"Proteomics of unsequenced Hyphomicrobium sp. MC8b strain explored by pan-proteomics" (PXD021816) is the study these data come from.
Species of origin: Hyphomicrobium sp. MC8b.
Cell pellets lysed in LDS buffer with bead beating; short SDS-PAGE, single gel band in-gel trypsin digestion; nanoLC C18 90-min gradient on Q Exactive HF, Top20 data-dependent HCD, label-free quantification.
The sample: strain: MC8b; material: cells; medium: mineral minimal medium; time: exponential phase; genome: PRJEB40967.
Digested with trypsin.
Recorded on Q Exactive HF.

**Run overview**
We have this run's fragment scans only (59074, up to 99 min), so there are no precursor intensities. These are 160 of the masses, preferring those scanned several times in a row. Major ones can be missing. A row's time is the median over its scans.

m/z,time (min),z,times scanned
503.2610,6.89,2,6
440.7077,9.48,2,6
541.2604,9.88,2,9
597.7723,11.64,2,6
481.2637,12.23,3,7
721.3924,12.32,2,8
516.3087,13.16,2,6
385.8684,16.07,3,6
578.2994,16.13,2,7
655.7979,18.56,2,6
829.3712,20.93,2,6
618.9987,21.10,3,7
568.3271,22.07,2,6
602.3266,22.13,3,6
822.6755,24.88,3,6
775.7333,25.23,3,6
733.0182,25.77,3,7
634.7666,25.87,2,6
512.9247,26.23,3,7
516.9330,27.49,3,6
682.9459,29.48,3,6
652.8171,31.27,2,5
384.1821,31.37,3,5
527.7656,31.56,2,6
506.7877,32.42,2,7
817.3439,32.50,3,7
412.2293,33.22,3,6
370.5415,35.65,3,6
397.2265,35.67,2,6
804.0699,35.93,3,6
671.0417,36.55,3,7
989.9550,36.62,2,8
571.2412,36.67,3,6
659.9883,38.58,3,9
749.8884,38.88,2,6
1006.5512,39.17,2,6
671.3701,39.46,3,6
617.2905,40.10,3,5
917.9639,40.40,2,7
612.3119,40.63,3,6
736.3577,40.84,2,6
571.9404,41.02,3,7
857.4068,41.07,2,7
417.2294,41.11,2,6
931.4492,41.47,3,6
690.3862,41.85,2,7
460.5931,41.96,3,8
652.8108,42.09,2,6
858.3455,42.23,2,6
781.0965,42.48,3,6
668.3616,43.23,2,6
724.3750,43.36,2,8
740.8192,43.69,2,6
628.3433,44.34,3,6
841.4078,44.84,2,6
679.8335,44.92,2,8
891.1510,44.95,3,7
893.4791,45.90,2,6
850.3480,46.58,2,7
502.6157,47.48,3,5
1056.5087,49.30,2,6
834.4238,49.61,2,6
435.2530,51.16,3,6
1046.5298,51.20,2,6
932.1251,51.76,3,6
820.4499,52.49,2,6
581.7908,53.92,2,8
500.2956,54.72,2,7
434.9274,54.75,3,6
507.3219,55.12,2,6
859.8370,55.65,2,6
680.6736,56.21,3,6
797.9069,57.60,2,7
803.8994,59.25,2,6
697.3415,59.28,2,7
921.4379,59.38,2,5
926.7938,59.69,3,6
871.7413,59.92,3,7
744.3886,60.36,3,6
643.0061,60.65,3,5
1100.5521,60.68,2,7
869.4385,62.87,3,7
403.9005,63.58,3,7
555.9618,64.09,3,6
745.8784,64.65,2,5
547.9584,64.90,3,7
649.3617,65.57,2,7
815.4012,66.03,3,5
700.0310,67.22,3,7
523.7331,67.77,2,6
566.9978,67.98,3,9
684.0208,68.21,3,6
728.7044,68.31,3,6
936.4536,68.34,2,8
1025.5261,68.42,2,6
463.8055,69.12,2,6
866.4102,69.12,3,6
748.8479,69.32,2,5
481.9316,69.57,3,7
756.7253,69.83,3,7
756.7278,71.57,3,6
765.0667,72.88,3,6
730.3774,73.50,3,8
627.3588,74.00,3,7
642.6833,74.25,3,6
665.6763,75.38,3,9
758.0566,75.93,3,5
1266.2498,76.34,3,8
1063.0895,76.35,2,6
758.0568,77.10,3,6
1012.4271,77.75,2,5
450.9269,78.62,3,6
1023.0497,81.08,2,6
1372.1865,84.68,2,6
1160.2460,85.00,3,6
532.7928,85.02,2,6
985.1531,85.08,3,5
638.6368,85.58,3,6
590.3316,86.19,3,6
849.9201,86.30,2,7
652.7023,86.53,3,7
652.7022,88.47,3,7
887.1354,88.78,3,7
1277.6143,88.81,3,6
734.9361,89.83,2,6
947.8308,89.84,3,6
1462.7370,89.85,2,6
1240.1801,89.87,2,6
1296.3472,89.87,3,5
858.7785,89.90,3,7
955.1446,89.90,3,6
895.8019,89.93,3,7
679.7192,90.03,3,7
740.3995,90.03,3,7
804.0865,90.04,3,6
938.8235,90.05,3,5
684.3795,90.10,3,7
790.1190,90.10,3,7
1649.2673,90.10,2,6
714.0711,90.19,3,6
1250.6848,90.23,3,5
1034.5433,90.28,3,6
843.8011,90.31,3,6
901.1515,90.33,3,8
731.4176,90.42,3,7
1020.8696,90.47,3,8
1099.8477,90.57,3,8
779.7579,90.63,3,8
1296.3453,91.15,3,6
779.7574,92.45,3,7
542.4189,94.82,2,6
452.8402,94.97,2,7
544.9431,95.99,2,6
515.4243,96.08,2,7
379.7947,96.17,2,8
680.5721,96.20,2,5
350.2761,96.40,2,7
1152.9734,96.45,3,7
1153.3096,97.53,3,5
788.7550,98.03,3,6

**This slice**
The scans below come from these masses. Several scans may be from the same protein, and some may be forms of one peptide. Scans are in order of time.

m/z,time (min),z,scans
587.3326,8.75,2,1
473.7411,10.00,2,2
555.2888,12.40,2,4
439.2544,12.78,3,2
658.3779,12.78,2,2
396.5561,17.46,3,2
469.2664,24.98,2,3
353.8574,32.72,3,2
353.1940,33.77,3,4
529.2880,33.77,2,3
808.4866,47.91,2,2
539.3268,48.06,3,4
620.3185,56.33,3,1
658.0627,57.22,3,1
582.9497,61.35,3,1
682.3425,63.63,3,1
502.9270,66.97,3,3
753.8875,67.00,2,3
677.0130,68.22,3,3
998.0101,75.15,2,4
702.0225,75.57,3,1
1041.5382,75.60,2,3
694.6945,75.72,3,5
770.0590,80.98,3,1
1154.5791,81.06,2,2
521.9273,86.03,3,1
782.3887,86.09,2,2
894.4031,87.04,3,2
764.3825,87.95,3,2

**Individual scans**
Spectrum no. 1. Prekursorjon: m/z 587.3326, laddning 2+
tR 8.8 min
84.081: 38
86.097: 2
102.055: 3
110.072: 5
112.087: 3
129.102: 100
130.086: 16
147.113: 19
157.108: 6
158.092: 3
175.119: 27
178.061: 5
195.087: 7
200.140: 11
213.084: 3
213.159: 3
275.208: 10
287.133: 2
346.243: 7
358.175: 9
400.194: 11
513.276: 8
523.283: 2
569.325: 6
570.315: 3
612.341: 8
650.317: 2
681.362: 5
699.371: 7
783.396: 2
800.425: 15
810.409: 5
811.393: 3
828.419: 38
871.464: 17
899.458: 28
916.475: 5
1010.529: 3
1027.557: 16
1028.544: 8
Peak annotations: {"147.11": "y1 +K", "275.21": "y2 +K", "346.24": "y3 +A", "400.19": "b3 +RQD", "513.28": "b4 +L", "612.34": "b5 +V", "699.37": "b6 +S", "828.42": "b7 +Q[Deamidated]", "899.46": "b8 +A", "1027.56": "b9 +K", "129.10": "y1-18", "130.09": "y1-17", "681.36": "b6-18", "810.41": "b7-18", "811.39": "b7-17", "1010.53": "b9-17", "800.43": "a7", "871.46": "a8", "84.08": "Imm-K-17", "86.10": "Imm-L/I", "112.09": "Imm-R-17"}
Possible peptides:
* RQDLVSQ[Deamidated]AKK [secure, 99%]
Protein: Polyribonucleotide nucleotidyltransferase (pnp, A0A1I7NTK7, Hyphomicrobium facile)

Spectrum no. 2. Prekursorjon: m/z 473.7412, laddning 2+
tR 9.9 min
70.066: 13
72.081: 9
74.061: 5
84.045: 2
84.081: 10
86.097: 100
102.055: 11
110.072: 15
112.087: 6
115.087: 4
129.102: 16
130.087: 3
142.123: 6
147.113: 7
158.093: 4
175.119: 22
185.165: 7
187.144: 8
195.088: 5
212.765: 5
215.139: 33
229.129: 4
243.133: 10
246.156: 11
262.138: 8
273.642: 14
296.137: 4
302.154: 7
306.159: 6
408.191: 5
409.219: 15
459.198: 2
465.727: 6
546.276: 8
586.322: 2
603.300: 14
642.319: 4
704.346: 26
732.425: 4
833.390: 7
Peak annotations: {"175.12": "y1 +R", "246.16": "y2 +A", "409.22": "y3 +Y", "546.28": "y4 +H", "273.64": "y4(2+)", "603.30": "y5 +G", "302.15": "y5(2+)", "704.35": "y6 +T", "833.39": "y7 +E", "243.13": "b2 +LE", "158.09": "y1-17", "229.13": "y2-17", "408.19": "y7-18(2+)", "215.14": "a2", "195.09": "GH internal", "296.14": "TGH internal", "459.20": "TGHY internal", "74.06": "Imm-T", "84.05": "Imm-E-18", "86.10": "Imm-L/I", "102.06": "Imm-E", "110.07": "Imm-H", "112.09": "Imm-R-17"}
Possible peptides:
* LETGHYAR [secure, 99%]
Protein: Polyribonucleotide nucleotidyltransferase (pnp, A0A1I7NTK7, Hyphomicrobium facile)

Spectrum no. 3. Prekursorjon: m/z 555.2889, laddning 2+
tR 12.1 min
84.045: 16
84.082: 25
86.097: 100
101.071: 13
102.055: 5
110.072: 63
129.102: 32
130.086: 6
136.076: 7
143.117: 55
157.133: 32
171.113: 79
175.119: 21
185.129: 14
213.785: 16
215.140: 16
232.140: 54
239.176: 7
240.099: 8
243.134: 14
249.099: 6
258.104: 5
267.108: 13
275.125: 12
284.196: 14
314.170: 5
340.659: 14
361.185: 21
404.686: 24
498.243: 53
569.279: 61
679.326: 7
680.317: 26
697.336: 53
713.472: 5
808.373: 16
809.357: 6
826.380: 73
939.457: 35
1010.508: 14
Peak annotations: no assignments
Possible peptides: no peptide assigned

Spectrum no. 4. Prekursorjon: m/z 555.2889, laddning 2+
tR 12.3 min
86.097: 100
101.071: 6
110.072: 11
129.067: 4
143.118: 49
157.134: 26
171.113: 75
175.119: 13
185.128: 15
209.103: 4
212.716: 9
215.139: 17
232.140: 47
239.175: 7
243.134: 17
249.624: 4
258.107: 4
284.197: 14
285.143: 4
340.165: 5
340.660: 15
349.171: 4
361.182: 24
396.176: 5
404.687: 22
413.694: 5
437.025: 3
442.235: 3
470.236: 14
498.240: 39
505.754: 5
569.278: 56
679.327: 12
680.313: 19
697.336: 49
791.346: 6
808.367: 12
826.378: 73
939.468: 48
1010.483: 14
Peak annotations: no assignments
Possible peptides: no confident match

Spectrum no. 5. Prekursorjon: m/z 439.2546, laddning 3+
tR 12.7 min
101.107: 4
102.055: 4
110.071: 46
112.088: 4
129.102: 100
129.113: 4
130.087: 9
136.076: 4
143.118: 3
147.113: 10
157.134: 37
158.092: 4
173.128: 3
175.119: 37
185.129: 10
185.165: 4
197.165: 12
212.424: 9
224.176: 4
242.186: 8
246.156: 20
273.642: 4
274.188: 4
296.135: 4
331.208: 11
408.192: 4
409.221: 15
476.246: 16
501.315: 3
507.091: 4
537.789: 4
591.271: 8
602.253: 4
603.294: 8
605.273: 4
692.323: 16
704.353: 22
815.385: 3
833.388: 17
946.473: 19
Compared with scan 2, this peptide measures about 369.27 Da heavier. Recurring here: scan 2's y1, y2, y3, y4(2+), y5, y6 and y7.
Peak annotations: {"175.12": "y1 +R", "246.16": "y2 +A", "409.22": "y3 +Y", "273.64": "y4(2+) +H", "603.29": "y5 +G", "704.35": "y6 +T", "833.39": "y7 +E", "946.47": "y8 +L", "537.79": "y9(2+) +K", "242.19": "b2 +KL", "158.09": "y1-17", "815.39": "y7-18", "408.19": "y7-18(2+)", "224.18": "b2-18", "101.11": "a1", "296.14": "TGH internal", "102.06": "Imm-E", "110.07": "Imm-H", "112.09": "Imm-R-17", "129.11": "Imm-R", "136.08": "Imm-Y"}
Possible peptides:
* KLKLETGHYAR [secure, 99%]
Protein: Polyribonucleotide nucleotidyltransferase (pnp, A0A1I7NTK7, Hyphomicrobium facile)

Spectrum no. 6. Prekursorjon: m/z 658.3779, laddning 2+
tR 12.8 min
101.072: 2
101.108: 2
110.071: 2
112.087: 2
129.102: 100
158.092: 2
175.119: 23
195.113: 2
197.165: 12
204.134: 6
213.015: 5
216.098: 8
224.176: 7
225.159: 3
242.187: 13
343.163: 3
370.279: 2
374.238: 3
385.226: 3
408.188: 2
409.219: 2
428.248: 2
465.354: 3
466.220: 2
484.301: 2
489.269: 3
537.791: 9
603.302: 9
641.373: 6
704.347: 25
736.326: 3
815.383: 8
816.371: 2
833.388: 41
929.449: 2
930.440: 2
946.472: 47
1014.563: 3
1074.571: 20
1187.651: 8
The same neutral mass as scan 5, at another charge and at about the same time. The peaks in common include scan 5's b2, y1, y3, y5, y6, y7, y8 and y9(2+).
Peak annotations: {"175.12": "y1 +R", "409.22": "y3 +YA", "603.30": "y5 +GH", "704.35": "y6 +T", "833.39": "y7 +E", "946.47": "y8 +L", "1074.57": "y9 +K", "537.79": "y9(2+)", "1187.65": "y10 +L", "242.19": "b2 +KL", "370.28": "b3 +K", "158.09": "y1-17", "815.38": "y7-18", "816.37": "y7-17", "408.19": "y7-18(2+)", "929.45": "y8-17", "224.18": "b2-18", "225.16": "b2-17", "465.35": "b4-18", "101.11": "a1", "110.07": "Imm-H", "112.09": "Imm-R-17"}
Possible peptides:
* KLKLETGHYAR [secure, 99%]
Protein: Polyribonucleotide nucleotidyltransferase (pnp, A0A1I7NTK7, Hyphomicrobium facile)

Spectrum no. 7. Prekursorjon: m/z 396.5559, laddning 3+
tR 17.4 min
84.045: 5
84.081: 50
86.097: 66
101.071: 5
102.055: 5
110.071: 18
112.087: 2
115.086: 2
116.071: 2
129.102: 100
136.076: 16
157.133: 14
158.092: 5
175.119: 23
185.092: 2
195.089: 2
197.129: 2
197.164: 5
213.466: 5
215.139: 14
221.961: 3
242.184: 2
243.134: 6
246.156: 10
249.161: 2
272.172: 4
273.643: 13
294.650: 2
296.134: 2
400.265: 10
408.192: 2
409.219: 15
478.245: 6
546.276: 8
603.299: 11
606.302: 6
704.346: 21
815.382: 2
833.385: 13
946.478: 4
Against scan 6, this peptide measures about 128.10 Da lighter. The peaks in common include that scan's y1, y3, y5, y6, y7 and y8. Moved by the same mass: that scan's b3 to 242.18 (b2 here).
Peak annotations: {"175.12": "y1 +R", "246.16": "y2 +A", "409.22": "y3 +Y", "546.28": "y4 +H", "273.64": "y4(2+)", "603.30": "y5 +G", "704.35": "y6 +T", "833.39": "y7 +E", "946.48": "y8 +L", "242.18": "b2 +LK", "158.09": "y1-17", "815.38": "y7-18", "408.19": "y7-18(2+)", "195.09": "GH internal", "215.14": "LE-28 internal", "243.13": "LE internal", "296.13": "TGH internal", "84.05": "Imm-E-18", "84.08": "Imm-K-17", "86.10": "Imm-L/I", "102.06": "Imm-E", "110.07": "Imm-H", "112.09": "Imm-R-17", "136.08": "Imm-Y"}
Possible peptides:
* LKLETGHYAR [secure, 99%]
Protein: Polyribonucleotide nucleotidyltransferase (pnp, A0A1I7NTK7, Hyphomicrobium facile)

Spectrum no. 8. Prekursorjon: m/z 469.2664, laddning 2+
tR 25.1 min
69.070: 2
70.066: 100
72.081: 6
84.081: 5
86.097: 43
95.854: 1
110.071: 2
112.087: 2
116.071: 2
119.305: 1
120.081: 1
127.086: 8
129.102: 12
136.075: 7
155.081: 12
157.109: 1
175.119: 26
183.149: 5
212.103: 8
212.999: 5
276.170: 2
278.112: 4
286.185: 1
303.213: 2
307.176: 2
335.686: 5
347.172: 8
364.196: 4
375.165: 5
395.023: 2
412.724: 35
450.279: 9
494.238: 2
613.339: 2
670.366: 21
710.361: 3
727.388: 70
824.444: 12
Peak annotations: {"175.12": "y1 +R", "303.21": "y2 +K", "450.28": "y3 +F", "613.34": "y4 +Y", "307.18": "y4(2+)", "670.37": "y5 +G", "335.69": "y5(2+)", "727.39": "y6 +G", "364.20": "y6(2+)", "824.44": "y7 +P", "412.72": "y7(2+)", "157.11": "y1-18", "286.19": "y2-17", "710.36": "y6-17", "183.15": "a2", "127.09": "PG-28 internal", "155.08": "PG internal", "212.10": "PGG internal", "276.17": "FK internal", "278.11": "GGY internal", "375.17": "PGGY internal", "70.07": "Imm-P", "84.08": "Imm-K-17", "86.10": "Imm-L/I", "112.09": "Imm-R-17", "120.08": "Imm-F", "136.08": "Imm-Y"}
Possible peptides:
* IPGGYFKR [secure, 99%]
Protein: Polyribonucleotide nucleotidyltransferase (pnp, A0A1I7NTK7, Hyphomicrobium facile)

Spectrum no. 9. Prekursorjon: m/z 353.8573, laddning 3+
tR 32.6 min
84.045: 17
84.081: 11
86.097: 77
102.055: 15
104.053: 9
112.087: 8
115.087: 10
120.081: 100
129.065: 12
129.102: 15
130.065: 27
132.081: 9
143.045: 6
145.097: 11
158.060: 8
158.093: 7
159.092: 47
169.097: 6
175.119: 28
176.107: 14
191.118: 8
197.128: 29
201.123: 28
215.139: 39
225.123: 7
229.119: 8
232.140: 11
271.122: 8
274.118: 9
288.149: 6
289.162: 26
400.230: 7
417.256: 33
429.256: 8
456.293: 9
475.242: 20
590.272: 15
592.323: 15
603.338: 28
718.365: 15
Peak annotations: {"417.26": "y4", "603.34": "y5 +W", "718.37": "y6 +D", "229.12": "b2 +VE", "129.10": "y1-18", "400.23": "y4-17", "201.12": "a2", "84.05": "Imm-E-18", "84.08": "Imm-K-17", "86.10": "Imm-L/I", "102.06": "Imm-E", "112.09": "Imm-R-17", "159.09": "Imm-W"}
Possible peptides:
* VEIDWGGRK [secure, 99%]
Protein: Polyribonucleotide nucleotidyltransferase (pnp, A0A1I7NTK7, Hyphomicrobium facile)

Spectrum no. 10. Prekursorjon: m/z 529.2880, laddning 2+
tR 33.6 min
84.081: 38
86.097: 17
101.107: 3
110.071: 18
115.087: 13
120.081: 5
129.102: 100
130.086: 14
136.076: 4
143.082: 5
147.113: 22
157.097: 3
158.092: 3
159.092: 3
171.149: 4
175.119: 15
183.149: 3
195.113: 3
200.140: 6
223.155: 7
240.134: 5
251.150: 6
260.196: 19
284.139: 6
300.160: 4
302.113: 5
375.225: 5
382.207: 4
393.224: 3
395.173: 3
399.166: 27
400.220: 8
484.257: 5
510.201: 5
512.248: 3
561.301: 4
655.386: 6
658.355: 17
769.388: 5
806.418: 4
Peak annotations: {"147.11": "y1 +K", "260.20": "y2 +I", "375.23": "y3 +D", "561.30": "y4 +W", "658.36": "y5 +P", "143.08": "b2 +AA", "400.22": "b4 +KE", "129.10": "y1-18", "130.09": "y1-17", "769.39": "y6-18", "382.21": "b4-18", "240.13": "b5-18(2+)", "115.09": "a2", "399.17": "PWD internal", "512.25": "PWDI internal", "84.08": "Imm-K-17", "86.10": "Imm-L/I", "101.11": "Imm-K", "159.09": "Imm-W"}
Possible peptides:
* AAKEPWDIK [secure, 99%]
Protein: Polyribonucleotide nucleotidyltransferase (pnp, A0A1I7NTK7, Hyphomicrobium facile)

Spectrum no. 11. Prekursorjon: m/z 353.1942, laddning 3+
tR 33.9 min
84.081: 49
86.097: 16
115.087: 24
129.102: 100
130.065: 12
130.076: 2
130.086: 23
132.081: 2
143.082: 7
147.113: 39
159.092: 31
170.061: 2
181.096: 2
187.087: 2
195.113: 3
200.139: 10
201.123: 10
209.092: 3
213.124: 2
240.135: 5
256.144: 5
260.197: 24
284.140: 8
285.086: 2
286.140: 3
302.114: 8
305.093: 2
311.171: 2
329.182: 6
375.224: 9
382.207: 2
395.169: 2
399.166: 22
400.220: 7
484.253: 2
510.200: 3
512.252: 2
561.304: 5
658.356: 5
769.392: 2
The same neutral mass as scan 10, in a different charge state and at about the same time. Recurring here: that scan's b2, b4, y1, y2, y3, y4 and y5.
Peak annotations: {"147.11": "y1 +K", "260.20": "y2 +I", "375.22": "y3 +D", "561.30": "y4 +W", "658.36": "y5 +P", "143.08": "b2 +AA", "400.22": "b4 +KE", "129.10": "y1-18", "130.09": "y1-17", "769.39": "y6-18", "382.21": "b4-18", "240.14": "b5-18(2+)", "115.09": "a2", "200.14": "AK internal", "256.14": "PW-28 internal", "284.14": "PW internal", "302.11": "WD internal", "311.17": "AKE-18 internal", "329.18": "AKE internal", "399.17": "PWD internal", "512.25": "PWDI internal", "84.08": "Imm-K-17", "86.10": "Imm-L/I", "159.09": "Imm-W"}
Possible peptides:
* AAKEPWDIK [secure, 99%]
Protein: Polyribonucleotide nucleotidyltransferase (pnp, A0A1I7NTK7, Hyphomicrobium facile)

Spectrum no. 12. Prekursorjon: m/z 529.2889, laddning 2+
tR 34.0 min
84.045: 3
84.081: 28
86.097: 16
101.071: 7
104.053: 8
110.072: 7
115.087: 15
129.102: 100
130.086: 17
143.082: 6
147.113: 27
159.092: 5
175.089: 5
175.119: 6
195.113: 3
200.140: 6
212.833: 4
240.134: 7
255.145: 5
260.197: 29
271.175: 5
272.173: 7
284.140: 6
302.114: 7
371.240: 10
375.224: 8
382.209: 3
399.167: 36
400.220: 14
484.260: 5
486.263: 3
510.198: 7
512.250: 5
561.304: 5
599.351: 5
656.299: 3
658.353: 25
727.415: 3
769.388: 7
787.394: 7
The same precursor as scan 10 and at about the same time. The peaks in common include that scan's b2, b4, y1, y2, y3, y4 and y5.
Peak annotations: {"147.11": "y1 +K", "260.20": "y2 +I", "375.22": "y3 +D", "561.30": "y4 +W", "658.35": "y5 +P", "787.39": "y6 +E", "143.08": "b2 +AA", "271.18": "b3 +K", "400.22": "b4 +E", "129.10": "y1-18", "130.09": "y1-17", "769.39": "y6-18", "382.21": "b4-18", "240.13": "b5-18(2+)", "115.09": "a2", "200.14": "AK internal", "284.14": "PW internal", "302.11": "WD internal", "399.17": "PWD internal", "512.25": "PWDI internal", "84.05": "Imm-E-18", "84.08": "Imm-K-17", "86.10": "Imm-L/I", "159.09": "Imm-W"}
Possible peptides:
* AAKEPWDIK [secure, 99%]
Protein: Polyribonucleotide nucleotidyltransferase (pnp, A0A1I7NTK7, Hyphomicrobium facile)

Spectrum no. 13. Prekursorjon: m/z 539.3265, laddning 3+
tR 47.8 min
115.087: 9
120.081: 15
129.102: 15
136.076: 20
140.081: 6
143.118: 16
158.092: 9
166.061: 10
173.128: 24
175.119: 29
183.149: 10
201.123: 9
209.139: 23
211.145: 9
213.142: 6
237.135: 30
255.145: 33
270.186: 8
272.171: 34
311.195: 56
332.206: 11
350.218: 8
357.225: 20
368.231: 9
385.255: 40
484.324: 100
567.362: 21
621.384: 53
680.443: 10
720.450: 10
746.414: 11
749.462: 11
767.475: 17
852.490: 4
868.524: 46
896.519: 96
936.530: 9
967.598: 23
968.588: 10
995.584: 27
Peak annotations: {"175.12": "y1 +R", "272.17": "y2 +P", "385.26": "y3 +L", "484.32": "y4 +V", "621.38": "y5 +H", "311.20": "y5(2+)", "720.45": "y6 +V", "936.53": "y8 +SE", "201.12": "b2 +TV", "357.23": "b3 +R", "567.36": "b5 +PI", "680.44": "b6 +L", "767.48": "b7 +S", "896.52": "b8 +E", "995.58": "b9 +V", "158.09": "y1-17", "255.15": "y2-17", "368.23": "y3-17", "749.46": "b7-18", "173.13": "a2", "868.52": "a8", "967.60": "a9", "183.15": "PI-28 internal", "209.14": "VH-28 internal", "211.15": "PI internal", "237.14": "VH internal", "350.22": "HVL internal"}
Possible peptides:
* TVRPILSEVHVLPR [secure, 99%]
Protein: Polyribonucleotide nucleotidyltransferase (pnp, A0A1I7NTK7, Hyphomicrobium facile)

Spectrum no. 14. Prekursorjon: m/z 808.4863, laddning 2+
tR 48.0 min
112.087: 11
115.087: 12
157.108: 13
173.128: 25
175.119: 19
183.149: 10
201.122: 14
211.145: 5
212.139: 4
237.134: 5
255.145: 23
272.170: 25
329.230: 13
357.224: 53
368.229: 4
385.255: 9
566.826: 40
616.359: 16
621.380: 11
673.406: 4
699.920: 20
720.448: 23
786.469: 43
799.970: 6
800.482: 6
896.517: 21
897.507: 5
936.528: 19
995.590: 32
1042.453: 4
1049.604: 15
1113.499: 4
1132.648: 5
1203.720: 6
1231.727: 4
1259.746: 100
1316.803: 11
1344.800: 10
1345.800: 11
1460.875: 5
Same neutral mass as scan 13, at another charge and at about the same time. Shared peaks include scan 13's b8, b9, y1, y2, y3, y5, y6 and y8.
Peak annotations: {"175.12": "y1 +R", "272.17": "y2 +P", "385.26": "y3 +L", "621.38": "y5 +HV", "720.45": "y6 +V", "936.53": "y8 +SE", "1049.60": "y9 +L", "1259.75": "y11 +PI", "201.12": "b2 +TV", "357.22": "b3 +R", "896.52": "b8", "995.59": "b9 +V", "1132.65": "b10 +H", "566.83": "b10(2+)", "1231.73": "b11 +V", "616.36": "b11(2+)", "1344.80": "b12 +L", "157.11": "y1-18", "255.15": "y2-17", "368.23": "y3-17", "699.92": "y12-17(2+)", "173.13": "a2", "329.23": "a3", "1203.72": "a11", "1316.80": "a12", "799.97": "precursor-17(2+)", "183.15": "PI-28 internal", "211.15": "PI internal", "237.13": "VH internal", "112.09": "Imm-R-17", "1345.80": "b12+i"}
Possible peptides:
* TVRPILSEVHVLPR [secure, 99%]
Protein: Polyribonucleotide nucleotidyltransferase (pnp, A0A1I7NTK7, Hyphomicrobium facile)

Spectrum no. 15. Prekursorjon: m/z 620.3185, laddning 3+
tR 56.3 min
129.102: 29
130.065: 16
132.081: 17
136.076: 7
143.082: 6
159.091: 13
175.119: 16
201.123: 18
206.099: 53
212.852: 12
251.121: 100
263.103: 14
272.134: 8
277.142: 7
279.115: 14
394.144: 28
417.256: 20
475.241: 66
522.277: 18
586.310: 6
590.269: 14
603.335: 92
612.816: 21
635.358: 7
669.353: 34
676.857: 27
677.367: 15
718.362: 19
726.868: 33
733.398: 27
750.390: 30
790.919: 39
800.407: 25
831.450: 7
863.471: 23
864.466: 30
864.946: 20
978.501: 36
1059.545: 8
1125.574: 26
Compared with scan 9, the neutral mass is about 799.38 Da heavier. Shared peaks include that scan's y4, y5 and y6.
Peak annotations: {"417.26": "y4", "603.34": "y5 +W", "718.36": "y6 +D", "831.45": "y7 +I", "1059.55": "y9 +VE", "676.86": "y11(2+) +HR", "733.40": "y12(2+) +I", "790.92": "y13(2+) +D", "864.47": "y14(2+) +F", "279.12": "b2 +MF", "394.14": "b3 +D", "129.10": "y1-18", "586.31": "y5-17", "251.12": "a2", "263.10": "FD internal", "522.28": "DIHR internal", "159.09": "Imm-W"}
Possible peptides:
* MFDIHRVEIDWGGRK [secure, 99%]
Protein: Polyribonucleotide nucleotidyltransferase (pnp, A0A1I7NTK7, Hyphomicrobium facile)

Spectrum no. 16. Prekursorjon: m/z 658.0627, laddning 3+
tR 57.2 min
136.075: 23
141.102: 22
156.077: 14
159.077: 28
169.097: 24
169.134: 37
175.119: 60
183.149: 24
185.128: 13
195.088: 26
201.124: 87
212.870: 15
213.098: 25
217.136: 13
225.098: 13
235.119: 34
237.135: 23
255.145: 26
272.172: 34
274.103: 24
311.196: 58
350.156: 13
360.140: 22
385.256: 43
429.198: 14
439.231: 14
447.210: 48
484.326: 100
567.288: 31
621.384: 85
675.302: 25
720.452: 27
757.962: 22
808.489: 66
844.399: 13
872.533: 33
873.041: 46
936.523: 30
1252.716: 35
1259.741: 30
Relative to scan 14, this peptide measures about 356.21 Da heavier. The peaks in common include scan 14's y1, y2, y3, y5, y6, y8 and y11. Moved by the same mass: that scan's b8 to 1252.72 (b11 here).
Peak annotations: {"175.12": "y1 +R", "272.17": "y2 +P", "385.26": "y3 +L", "484.33": "y4 +V", "621.38": "y5 +H", "311.20": "y5(2+)", "720.45": "y6 +V", "936.52": "y8 +SE", "1259.74": "y11 +PIL", "757.96": "y13(2+) +VR", "808.49": "y14(2+) +T", "872.53": "y15(2+) +K", "1252.72": "b11", "255.15": "y2-17", "201.12": "a2", "237.14": "VH internal", "873.04": "y15(2+)+i"}
Possible peptides:
* DLKTVRPILSEVHVLPR [secure, 99%]
Protein: Polyribonucleotide nucleotidyltransferase (pnp, A0A1I7NTK7, Hyphomicrobium facile)

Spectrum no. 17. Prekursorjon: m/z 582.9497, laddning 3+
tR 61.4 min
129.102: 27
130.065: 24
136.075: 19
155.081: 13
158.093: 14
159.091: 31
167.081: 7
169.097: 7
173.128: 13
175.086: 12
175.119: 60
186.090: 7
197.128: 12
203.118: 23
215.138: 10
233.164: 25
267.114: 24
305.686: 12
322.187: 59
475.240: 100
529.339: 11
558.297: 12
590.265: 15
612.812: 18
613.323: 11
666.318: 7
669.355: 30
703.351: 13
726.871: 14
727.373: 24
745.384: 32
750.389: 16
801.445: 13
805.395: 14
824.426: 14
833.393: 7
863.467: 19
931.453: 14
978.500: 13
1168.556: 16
Peak annotations: {"175.12": "y1 +R", "475.24": "y4 +WGG", "590.27": "y5 +D", "703.35": "y6 +I", "931.45": "y8 +VE", "612.81": "y10(2+) +HR", "669.36": "y11(2+) +I", "726.87": "y12(2+) +D", "158.09": "y1-17", "267.11": "a2", "159.09": "Imm-W", "727.37": "y12(2+)+i"}
Possible peptides:
* M[Oxidation]FDIHRVEIDWGGR [secure, 99%]
Protein: Polyribonucleotide nucleotidyltransferase (pnp, A0A1I7NTK7, Hyphomicrobium facile)

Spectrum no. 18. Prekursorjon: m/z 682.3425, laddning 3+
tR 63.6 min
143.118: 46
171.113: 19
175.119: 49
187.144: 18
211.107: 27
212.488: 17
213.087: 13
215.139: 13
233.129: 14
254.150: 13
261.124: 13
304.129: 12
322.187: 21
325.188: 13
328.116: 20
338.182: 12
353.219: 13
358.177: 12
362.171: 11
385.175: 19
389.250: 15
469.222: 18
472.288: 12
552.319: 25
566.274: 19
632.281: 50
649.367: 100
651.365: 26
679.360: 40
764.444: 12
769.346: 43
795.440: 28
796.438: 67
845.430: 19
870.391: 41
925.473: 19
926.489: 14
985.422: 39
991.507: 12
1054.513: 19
Peak annotations: no assignments
Possible peptides: no confident match

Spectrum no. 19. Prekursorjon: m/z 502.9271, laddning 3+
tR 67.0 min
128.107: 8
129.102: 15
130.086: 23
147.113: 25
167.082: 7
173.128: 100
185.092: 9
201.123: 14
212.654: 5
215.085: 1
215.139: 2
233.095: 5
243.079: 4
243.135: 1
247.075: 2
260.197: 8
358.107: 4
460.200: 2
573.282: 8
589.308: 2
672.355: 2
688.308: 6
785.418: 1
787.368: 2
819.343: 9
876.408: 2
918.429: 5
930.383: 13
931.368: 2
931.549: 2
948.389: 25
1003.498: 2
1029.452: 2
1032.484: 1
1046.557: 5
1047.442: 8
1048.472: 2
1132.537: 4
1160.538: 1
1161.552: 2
Peak annotations: {"147.11": "y1 +K", "260.20": "y2 +L", "931.55": "y8", "589.31": "y10(2+) +MD", "201.12": "b2 +SL", "129.10": "y1-18", "130.09": "y1-17", "173.13": "a2", "215.14": "LE-28 internal", "243.14": "LE internal", "247.08": "MD internal", "460.20": "MRGD internal"}
Possible peptides:
* SLEMDIMRGDVLK [secure, 99%]
Protein: Polyribonucleotide nucleotidyltransferase (pnp, A0A1I7NTK7, Hyphomicrobium facile)

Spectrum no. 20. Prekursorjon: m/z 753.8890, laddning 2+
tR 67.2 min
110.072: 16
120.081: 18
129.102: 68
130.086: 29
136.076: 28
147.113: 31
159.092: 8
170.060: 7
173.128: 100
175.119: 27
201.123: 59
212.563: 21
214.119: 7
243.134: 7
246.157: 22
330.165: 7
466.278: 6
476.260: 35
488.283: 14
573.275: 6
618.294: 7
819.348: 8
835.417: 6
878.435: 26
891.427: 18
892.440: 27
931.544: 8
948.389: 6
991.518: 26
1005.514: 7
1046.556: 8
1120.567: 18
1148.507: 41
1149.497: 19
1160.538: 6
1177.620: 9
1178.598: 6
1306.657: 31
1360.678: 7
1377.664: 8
Same neutral mass as scan 19, at another charge and at about the same time. Shared peaks include scan 19's b2, y1 and y8.
Peak annotations: {"147.11": "y1 +K", "931.54": "y8", "466.28": "y8(2+)", "1046.56": "y9 +D", "1177.62": "y10 +M", "1306.66": "y11 +E", "201.12": "b2 +SL", "330.17": "b3 +E", "1148.51": "b10", "1360.68": "b12 +VL", "129.10": "y1-18", "130.09": "y1-17", "173.13": "a2", "243.13": "LE internal"}
Possible peptides:
* SLEMDIMRGDVLK [secure, 99%]
Protein: Polyribonucleotide nucleotidyltransferase (pnp, A0A1I7NTK7, Hyphomicrobium facile)
Probably co-isolated: KAWEIFQDIEAR, 2+, precursor 753.39. Ions: y1 175.12, y2 246.16, y4 488.28, y7 878.44, y8 991.52, y9 1120.57

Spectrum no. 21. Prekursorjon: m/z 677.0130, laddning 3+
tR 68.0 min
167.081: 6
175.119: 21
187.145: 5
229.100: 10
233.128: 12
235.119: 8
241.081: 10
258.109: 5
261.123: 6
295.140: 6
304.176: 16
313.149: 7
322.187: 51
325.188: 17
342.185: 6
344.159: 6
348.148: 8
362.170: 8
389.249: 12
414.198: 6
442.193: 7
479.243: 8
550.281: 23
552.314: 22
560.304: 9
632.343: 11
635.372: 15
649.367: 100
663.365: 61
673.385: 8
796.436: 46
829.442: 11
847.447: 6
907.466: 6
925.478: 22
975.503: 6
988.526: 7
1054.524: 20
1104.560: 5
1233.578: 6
Peak annotations: no assignments
Possible peptides: no reliable match

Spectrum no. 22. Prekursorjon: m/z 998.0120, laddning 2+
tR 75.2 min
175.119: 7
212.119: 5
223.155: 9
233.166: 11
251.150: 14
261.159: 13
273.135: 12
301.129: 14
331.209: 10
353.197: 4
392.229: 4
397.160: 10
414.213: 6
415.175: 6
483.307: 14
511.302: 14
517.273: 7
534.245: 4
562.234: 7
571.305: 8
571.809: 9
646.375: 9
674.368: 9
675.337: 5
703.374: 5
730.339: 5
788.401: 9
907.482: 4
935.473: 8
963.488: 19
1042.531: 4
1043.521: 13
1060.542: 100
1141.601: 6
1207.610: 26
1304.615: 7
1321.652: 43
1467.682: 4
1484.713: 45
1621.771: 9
Peak annotations: {"175.12": "y1 +R", "331.21": "y3 +VG", "517.27": "y5 +GE", "703.37": "y7 +SV", "963.49": "y9 +PY", "1060.54": "y10 +P", "1207.61": "y11 +F", "1321.65": "y12 +N", "1484.71": "y13 +Y", "1621.77": "y14 +H", "261.16": "b2 +FL", "511.30": "b4 +LH", "674.37": "b5 +Y", "788.40": "b6 +N", "935.47": "b7 +F", "1042.53": "y10-18", "1043.52": "y10-17", "1304.62": "y12-17", "1467.68": "y13-17", "233.17": "a2", "483.31": "a4", "646.38": "a5", "907.48": "a7", "223.16": "LH-28 internal", "251.15": "LH internal", "273.14": "HY-28 internal", "301.13": "HY internal", "414.21": "LHY internal", "415.18": "HYN internal"}
Possible peptides:
* FLLHYNFPPYSVGEVGR [secure, 99%]
Protein: Polyribonucleotide nucleotidyltransferase (pnp, A0A1I7NTK7, Hyphomicrobium facile)

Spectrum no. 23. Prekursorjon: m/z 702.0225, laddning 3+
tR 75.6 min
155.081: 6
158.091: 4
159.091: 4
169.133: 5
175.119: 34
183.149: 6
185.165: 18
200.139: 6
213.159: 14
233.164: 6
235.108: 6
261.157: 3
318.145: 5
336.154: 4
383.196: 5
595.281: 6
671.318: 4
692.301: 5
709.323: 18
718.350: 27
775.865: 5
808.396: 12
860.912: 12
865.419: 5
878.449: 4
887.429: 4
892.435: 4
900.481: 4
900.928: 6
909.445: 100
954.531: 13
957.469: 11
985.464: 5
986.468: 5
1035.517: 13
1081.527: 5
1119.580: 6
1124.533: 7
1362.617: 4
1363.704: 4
Peak annotations: {"175.12": "y1 +R", "595.28": "y4 +YQE", "709.32": "y5 +N", "808.40": "y6 +V", "909.45": "y7 +T", "1119.58": "y9 +PL", "775.87": "y12(2+) +D[Cation:Na]FF", "860.91": "y14(2+) +GI", "985.46": "b9", "158.09": "y1-17", "692.30": "y5-17", "900.93": "y15-17(2+)", "892.44": "b16-17(2+)", "155.08": "PG internal", "200.14": "AK internal", "986.47": "b9+i"}
Possible peptides:
* SAKPGIDFFPLTVNYQER with a sodium ion in place of a proton (+21.982 Da) (unlocalised) [uncertain, 40%]
* none of these [uncertain, 60%]
Protein: Polyribonucleotide nucleotidyltransferase (pnp, A0A1I7NTK7, Hyphomicrobium facile), if the peptide is right

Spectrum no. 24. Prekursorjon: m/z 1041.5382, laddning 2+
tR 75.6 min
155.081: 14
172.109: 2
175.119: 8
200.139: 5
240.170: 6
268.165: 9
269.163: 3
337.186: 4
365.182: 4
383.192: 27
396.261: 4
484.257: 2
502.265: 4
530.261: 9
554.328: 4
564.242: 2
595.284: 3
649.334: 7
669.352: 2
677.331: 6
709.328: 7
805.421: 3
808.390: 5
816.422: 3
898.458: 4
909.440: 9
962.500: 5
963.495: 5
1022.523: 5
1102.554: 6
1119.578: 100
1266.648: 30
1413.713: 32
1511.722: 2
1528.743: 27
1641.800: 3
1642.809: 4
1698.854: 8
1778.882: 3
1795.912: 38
Peak annotations: {"175.12": "y1 +R", "595.28": "y4 +YQE", "709.33": "y5 +N", "808.39": "y6 +V", "909.44": "y7 +T", "1022.52": "y8 +L", "1119.58": "y9 +P", "1266.65": "y10 +F", "1413.71": "y11 +F", "1528.74": "y12 +D", "1641.80": "y13 +I", "1698.85": "y14 +G", "1795.91": "y15 +P", "898.46": "y15(2+)", "962.50": "y16(2+) +K", "554.33": "b6", "669.35": "b7 +D", "816.42": "b8 +F", "963.50": "b9 +F", "1778.88": "b16", "1102.55": "y9-17", "1511.72": "y12-17", "269.16": "b3-18", "155.08": "PG internal", "200.14": "AK internal", "268.17": "PGI internal", "383.19": "PGID internal", "396.26": "KPGI internal", "530.26": "PGIDF internal", "677.33": "PGIDFF internal", "1642.81": "y13+i"}
Possible peptides:
* SAKPGIDFFPLTVNYQER [secure, 99%]
Protein: Polyribonucleotide nucleotidyltransferase (pnp, A0A1I7NTK7, Hyphomicrobium facile)

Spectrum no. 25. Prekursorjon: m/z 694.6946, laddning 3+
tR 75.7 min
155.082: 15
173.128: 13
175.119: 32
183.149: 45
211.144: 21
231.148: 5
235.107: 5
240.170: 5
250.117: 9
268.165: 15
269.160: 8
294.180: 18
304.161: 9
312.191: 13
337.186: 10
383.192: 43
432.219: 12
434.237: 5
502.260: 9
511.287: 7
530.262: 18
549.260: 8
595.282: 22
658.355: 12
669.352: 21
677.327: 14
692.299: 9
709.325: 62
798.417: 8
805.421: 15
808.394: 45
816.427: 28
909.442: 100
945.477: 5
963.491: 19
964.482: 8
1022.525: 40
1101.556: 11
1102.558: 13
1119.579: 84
Same neutral mass as scan 24, in a different charge state and at about the same time. The peaks in common include scan 24's b9, y1, y4, y5, y6, y7, y8 and y9.
Peak annotations: {"175.12": "y1 +R", "304.16": "y2 +E", "432.22": "y3 +Q", "595.28": "y4 +Y", "709.33": "y5 +N", "808.39": "y6 +V", "909.44": "y7 +T", "1022.53": "y8 +L", "1119.58": "y9 +P", "669.35": "b7", "816.43": "b8 +F", "963.49": "b9 +F", "692.30": "y5-17", "1102.56": "y9-17", "269.16": "b3-18", "798.42": "b8-18", "945.48": "b9-18", "155.08": "PG internal", "183.15": "PL-28 internal", "211.14": "PL internal", "268.17": "PGI internal", "294.18": "PLT-18 internal", "312.19": "PLT internal", "383.19": "PGID internal", "530.26": "PGIDF internal", "677.33": "PGIDFF internal"}
Possible peptides:
* SAKPGIDFFPLTVNYQER [secure, 99%]
Protein: Polyribonucleotide nucleotidyltransferase (pnp, A0A1I7NTK7, Hyphomicrobium facile)

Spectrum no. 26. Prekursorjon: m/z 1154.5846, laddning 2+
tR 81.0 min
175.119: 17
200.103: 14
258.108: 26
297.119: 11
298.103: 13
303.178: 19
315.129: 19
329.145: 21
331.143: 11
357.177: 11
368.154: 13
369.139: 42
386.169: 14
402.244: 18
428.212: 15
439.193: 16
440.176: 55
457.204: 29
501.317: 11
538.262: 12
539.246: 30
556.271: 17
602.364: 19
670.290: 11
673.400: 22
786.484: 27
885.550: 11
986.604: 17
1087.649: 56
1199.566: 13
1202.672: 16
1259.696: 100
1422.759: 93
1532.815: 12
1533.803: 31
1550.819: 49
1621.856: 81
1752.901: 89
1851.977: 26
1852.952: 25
Peak annotations: {"175.12": "y1 +R", "303.18": "y3 +GA", "402.24": "y4 +V", "501.32": "y5 +V", "602.36": "y6 +T", "673.40": "y7 +A", "786.48": "y8 +L", "885.55": "y9 +V", "986.60": "y10 +T", "1087.65": "y11 +T", "1202.67": "y12 +D", "1259.70": "y13 +G", "1422.76": "y14 +Y", "1550.82": "y15 +Q", "1621.86": "y16 +A", "1752.90": "y17 +M", "1851.98": "y18 +V", "200.10": "b2 +QA", "315.13": "b3 +D", "386.17": "b4 +A", "457.20": "b5 +A", "556.27": "b6 +V", "1532.82": "y15-18", "1533.80": "y15-17", "297.12": "b3-18", "298.10": "b3-17", "368.15": "b4-18", "369.14": "b4-17", "439.19": "b5-18", "440.18": "b5-17", "538.26": "b6-18", "539.25": "b6-17", "670.29": "b7-17", "258.11": "ADA internal", "329.15": "ADAA internal", "331.14": "MAQ internal", "357.18": "DAAV internal"}
Possible peptides:
* QADAAVMAQYGDTTVLATVVGAR [secure, 99%]
Protein: Polyribonucleotide nucleotidyltransferase (pnp, A0A1I7NTK7, Hyphomicrobium facile)

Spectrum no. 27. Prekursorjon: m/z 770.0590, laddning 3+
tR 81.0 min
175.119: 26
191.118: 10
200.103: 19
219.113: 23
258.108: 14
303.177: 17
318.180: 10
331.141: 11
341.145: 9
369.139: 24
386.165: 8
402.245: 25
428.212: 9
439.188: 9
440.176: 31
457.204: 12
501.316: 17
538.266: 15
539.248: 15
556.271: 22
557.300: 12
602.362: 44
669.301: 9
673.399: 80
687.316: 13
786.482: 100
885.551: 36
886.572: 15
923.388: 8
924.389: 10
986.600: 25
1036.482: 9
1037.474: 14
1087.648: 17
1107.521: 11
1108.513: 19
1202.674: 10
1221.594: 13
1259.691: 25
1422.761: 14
The same neutral mass as scan 26, at another charge and at about the same time. The peaks in common include that scan's y7, y8, y9, y10, y11, y12, y13 and y14.
Peak annotations: {"175.12": "y1 +R", "303.18": "y3 +GA", "402.25": "y4 +V", "501.32": "y5 +V", "602.36": "y6 +T", "673.40": "y7 +A", "786.48": "y8 +L", "885.55": "y9 +V", "986.60": "y10 +T", "1087.65": "y11 +T", "1202.67": "y12 +D", "1259.69": "y13 +G", "1422.76": "y14 +Y", "200.10": "b2 +QA", "386.17": "b4 +DA", "457.20": "b5 +A", "556.27": "b6 +V", "687.32": "b7 +M", "369.14": "b4-17", "440.18": "b5-17", "538.27": "b6-18", "539.25": "b6-17", "669.30": "b7-18", "258.11": "ADA internal", "331.14": "MAQ internal"}
Possible peptides:
* QADAAVMAQYGDTTVLATVVGAR [secure, 99%]
Protein: Polyribonucleotide nucleotidyltransferase (pnp, A0A1I7NTK7, Hyphomicrobium facile)

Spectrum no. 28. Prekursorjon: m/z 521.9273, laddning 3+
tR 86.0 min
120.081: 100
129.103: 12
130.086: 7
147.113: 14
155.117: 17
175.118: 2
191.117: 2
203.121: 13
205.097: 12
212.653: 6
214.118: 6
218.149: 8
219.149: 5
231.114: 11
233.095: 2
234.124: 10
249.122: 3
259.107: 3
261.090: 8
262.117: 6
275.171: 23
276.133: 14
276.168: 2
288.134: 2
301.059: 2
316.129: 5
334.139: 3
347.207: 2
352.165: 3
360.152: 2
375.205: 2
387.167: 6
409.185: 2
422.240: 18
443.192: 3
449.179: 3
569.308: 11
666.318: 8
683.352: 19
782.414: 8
Peak annotations: {"147.11": "y1 +K", "218.15": "y2 +A", "275.17": "y3 +G", "422.24": "y4 +F", "569.31": "y5 +F", "683.35": "y6 +N", "782.41": "y7 +V", "231.11": "b2 +VM", "129.10": "y1-18", "130.09": "y1-17", "666.32": "y6-17", "203.12": "a2", "205.10": "FG internal", "214.12": "VN internal", "233.10": "ME-28 internal", "234.12": "NF-28 internal", "261.09": "ME internal", "262.12": "NF internal", "276.13": "FGA internal", "316.13": "EFG-18 internal", "334.14": "EFG internal", "352.17": "FFG internal", "375.21": "GAFV internal", "409.19": "NFF internal", "120.08": "Imm-F"}
Possible peptides:
* VMEFGAFVNFFGAK [secure, 99%]
Protein: a variant or close relative of Polyribonucleotide nucleotidyltransferase (pnp, A0A1I7NTK7, Hyphomicrobium facile)

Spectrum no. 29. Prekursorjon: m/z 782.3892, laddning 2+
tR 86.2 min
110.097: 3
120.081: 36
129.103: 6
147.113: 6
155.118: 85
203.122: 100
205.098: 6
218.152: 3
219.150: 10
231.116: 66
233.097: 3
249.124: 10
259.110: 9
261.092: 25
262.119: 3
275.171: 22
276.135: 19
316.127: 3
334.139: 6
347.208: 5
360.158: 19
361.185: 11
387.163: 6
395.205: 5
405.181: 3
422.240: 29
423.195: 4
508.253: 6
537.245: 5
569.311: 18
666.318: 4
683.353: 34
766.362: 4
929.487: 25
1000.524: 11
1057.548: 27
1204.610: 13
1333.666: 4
The same neutral mass as scan 28, at another charge and at about the same time. Recurring here: that scan's b2, y1, y2, y3, y4, y5 and y6.
Peak annotations: {"147.11": "y1 +K", "218.15": "y2 +A", "275.17": "y3 +G", "422.24": "y4 +F", "569.31": "y5 +F", "683.35": "y6 +N", "929.49": "y8 +FV", "1000.52": "y9 +A", "1057.55": "y10 +G", "1204.61": "y11 +F", "1333.67": "y12 +E", "231.12": "b2 +VM", "360.16": "b3 +E", "129.10": "y1-18", "666.32": "y6-17", "203.12": "a2", "205.10": "FG internal", "233.10": "ME-28 internal", "261.09": "ME internal", "262.12": "NF internal", "276.14": "FGA internal", "316.13": "EFG-18 internal", "334.14": "EFG internal", "361.19": "FVN internal", "508.25": "FVNF internal", "120.08": "Imm-F"}
Possible peptides:
* VMEFGAFVNFFGAK [secure, 99%]
Protein: a variant or close relative of Polyribonucleotide nucleotidyltransferase (pnp, A0A1I7NTK7, Hyphomicrobium facile)

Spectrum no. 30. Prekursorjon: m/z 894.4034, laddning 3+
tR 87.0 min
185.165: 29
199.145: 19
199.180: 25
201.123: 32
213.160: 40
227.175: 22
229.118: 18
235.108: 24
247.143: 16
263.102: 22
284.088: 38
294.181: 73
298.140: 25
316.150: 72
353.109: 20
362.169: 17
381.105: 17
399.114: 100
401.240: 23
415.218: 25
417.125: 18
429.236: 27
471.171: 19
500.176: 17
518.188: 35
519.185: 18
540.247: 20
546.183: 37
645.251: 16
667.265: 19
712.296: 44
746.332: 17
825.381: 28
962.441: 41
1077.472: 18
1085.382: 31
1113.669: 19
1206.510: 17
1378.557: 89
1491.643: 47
Peak annotations: {"294.18": "y2 +FK", "540.25": "y4 +MD", "712.30": "y6 +GD", "825.38": "y7 +L", "1206.51": "y10 +EDH", "1378.56": "y12 +GD", "1491.64": "y13 +L", "417.13": "b4", "962.44": "b9", "1077.47": "b10 +D", "284.09": "b3-18", "399.11": "b4-18", "546.18": "b5-18", "645.25": "b6-18", "185.17": "VL-28 internal", "199.15": "VV internal", "199.18": "IL-28 internal", "201.12": "LS internal", "213.16": "VL internal", "227.18": "IL internal", "229.12": "DI internal", "235.11": "DF-28 internal", "247.14": "FV internal", "263.10": "DF internal", "298.14": "LSD-18 internal", "316.15": "LSD internal", "362.17": "DFV internal", "415.22": "VLSD internal", "429.24": "LSDI internal"}
Possible peptides:
* EGDDFVVLSDILGDEDHLGDMDFK [probable, 90%]
Protein: a variant or close relative of Polyribonucleotide nucleotidyltransferase (pnp, A0A1I7NTK7, Hyphomicrobium facile)

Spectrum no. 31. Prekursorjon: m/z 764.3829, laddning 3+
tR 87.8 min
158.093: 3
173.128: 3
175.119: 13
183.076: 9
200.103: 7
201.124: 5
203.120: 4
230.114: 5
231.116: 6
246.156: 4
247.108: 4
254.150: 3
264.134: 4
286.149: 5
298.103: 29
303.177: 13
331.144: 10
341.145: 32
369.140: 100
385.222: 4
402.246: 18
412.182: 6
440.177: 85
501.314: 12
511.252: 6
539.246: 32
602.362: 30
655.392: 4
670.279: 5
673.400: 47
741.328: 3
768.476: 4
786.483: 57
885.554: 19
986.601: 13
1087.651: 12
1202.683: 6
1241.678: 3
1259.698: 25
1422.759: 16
Against scan 26, this peptide measures about 17.03 Da lighter. The peaks in common include scan 26's y7, y8, y9, y10, y11, y12, y13 and y14. Moved by the same mass: scan 26's b2 to 183.08, b3 to 298.10, b4 to 369.14, b5 to 440.18, b6 to 539.25.
Peak annotations: {"175.12": "y1 +R", "246.16": "y2 +A", "303.18": "y3 +G", "402.25": "y4 +V", "501.31": "y5 +V", "602.36": "y6 +T", "673.40": "y7 +A", "786.48": "y8 +L", "885.55": "y9 +V", "986.60": "y10 +T", "1087.65": "y11 +T", "1202.68": "y12 +D", "1259.70": "y13 +G", "1422.76": "y14 +Y", "183.08": "b2 +[Gln->pyro-Glu]-QA", "298.10": "b3 +D", "369.14": "b4 +A", "440.18": "b5 +A", "539.25": "b6 +V", "741.33": "b8 +MA", "158.09": "y1-17", "286.15": "y3-17", "385.22": "y4-17", "655.39": "y7-18", "768.48": "y8-18", "1241.68": "y13-18", "341.15": "a4", "412.18": "a5", "511.25": "a6", "173.13": "TV-28 internal", "200.10": "AQ internal", "201.12": "TV internal", "203.12": "VM-28 internal", "231.12": "VM internal", "331.14": "MAQ internal"}
Possible peptides:
* [Gln->pyro-Glu]-QADAAVMAQYGDTTVLATVVGAR [secure, 99%]
Protein: Polyribonucleotide nucleotidyltransferase (pnp, A0A1I7NTK7, Hyphomicrobium facile)

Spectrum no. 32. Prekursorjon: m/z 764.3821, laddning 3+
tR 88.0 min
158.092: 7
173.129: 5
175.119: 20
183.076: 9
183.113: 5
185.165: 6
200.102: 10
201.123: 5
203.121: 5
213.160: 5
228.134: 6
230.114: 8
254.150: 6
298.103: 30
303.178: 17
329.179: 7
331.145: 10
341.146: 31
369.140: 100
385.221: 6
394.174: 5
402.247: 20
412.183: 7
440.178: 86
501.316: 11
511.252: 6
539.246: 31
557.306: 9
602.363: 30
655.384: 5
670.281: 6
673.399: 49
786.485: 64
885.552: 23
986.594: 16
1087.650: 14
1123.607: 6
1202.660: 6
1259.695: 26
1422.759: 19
Same precursor as scan 31 and at about the same time. The peaks in common include that scan's y6, y7, y8, y9, y10, y11, y13 and y14.
Peak annotations: {"175.12": "y1 +R", "303.18": "y3 +GA", "402.25": "y4 +V", "501.32": "y5 +V", "602.36": "y6 +T", "673.40": "y7 +A", "786.49": "y8 +L", "885.55": "y9 +V", "986.59": "y10 +T", "1087.65": "y11 +T", "1259.70": "y13 +GD", "1422.76": "y14 +Y", "183.08": "b2 +[Gln->pyro-Glu]-QA", "298.10": "b3 +D", "369.14": "b4 +A", "440.18": "b5 +A", "539.25": "b6 +V", "670.28": "b7 +M", "158.09": "y1-17", "385.22": "y4-17", "655.38": "y7-18", "341.15": "a4", "412.18": "a5", "511.25": "a6", "173.13": "TV-28 internal", "183.11": "TV-18 internal", "185.17": "VL-28 internal", "200.10": "AQ internal", "201.12": "TV internal", "213.16": "VL internal", "228.13": "VGA internal", "331.15": "MAQ internal"}
Possible peptides:
* [Gln->pyro-Glu]-QADAAVMAQYGDTTVLATVVGAR [secure, 99%]
Protein: Polyribonucleotide nucleotidyltransferase (pnp, A0A1I7NTK7, Hyphomicrobium facile)

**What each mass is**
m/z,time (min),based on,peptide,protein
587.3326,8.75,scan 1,RQDLVSQ[Deamidated]AKK,pnp
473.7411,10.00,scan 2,LETGHYAR,pnp
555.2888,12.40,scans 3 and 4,unknown,-
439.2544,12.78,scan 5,KLKLETGHYAR,pnp
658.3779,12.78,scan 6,KLKLETGHYAR,pnp
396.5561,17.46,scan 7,LKLETGHYAR,pnp
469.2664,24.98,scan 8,IPGGYFKR,pnp
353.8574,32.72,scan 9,VEIDWGGRK,pnp
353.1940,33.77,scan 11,AAKEPWDIK,pnp
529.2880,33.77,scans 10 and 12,AAKEPWDIK,pnp
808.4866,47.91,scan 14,TVRPILSEVHVLPR,pnp
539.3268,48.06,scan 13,TVRPILSEVHVLPR,pnp
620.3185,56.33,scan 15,MFDIHRVEIDWGGRK,pnp
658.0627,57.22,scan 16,DLKTVRPILSEVHVLPR,pnp
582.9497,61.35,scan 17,M[Oxidation]FDIHRVEIDWGGR,pnp
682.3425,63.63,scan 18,unknown,-
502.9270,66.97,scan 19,SLEMDIMRGDVLK,pnp
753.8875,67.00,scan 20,SLEMDIMRGDVLK,pnp
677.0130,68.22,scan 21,unknown,-
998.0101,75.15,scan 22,FLLHYNFPPYSVGEVGR,pnp
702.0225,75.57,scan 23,"SAKPGIDFFPLTVNYQER plus a sodium ion in place of a proton (+21.982 Da), site not determined (only a guess)","pnp, if the peptide is right"
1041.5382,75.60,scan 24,SAKPGIDFFPLTVNYQER,pnp
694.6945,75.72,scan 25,SAKPGIDFFPLTVNYQER,pnp
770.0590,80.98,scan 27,QADAAVMAQYGDTTVLATVVGAR,pnp
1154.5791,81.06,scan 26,QADAAVMAQYGDTTVLATVVGAR,pnp
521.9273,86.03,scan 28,VMEFGAFVNFFGAK,a variant or close relative of pnp
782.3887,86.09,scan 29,VMEFGAFVNFFGAK,a variant or close relative of pnp
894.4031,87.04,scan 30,EGDDFVVLSDILGDEDHLGDMDFK,a variant or close relative of pnp
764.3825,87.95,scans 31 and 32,[Gln->pyro-Glu]-QADAAVMAQYGDTTVLATVVGAR,pnp

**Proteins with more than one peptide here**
- Scans 1, 2, 5, 6, 7, 8, 9, 10, 11, 12, 13, 14, 15, 16, 17, 19, 20, 22, 24, 25, 26, 27, 28, 29, 30, 31 and 32: 17 peptides of Polyribonucleotide nucleotidyltransferase (pnp, A0A1I7NTK7, Hyphomicrobium facile) or of its close relatives. Scan 23 may belong here too.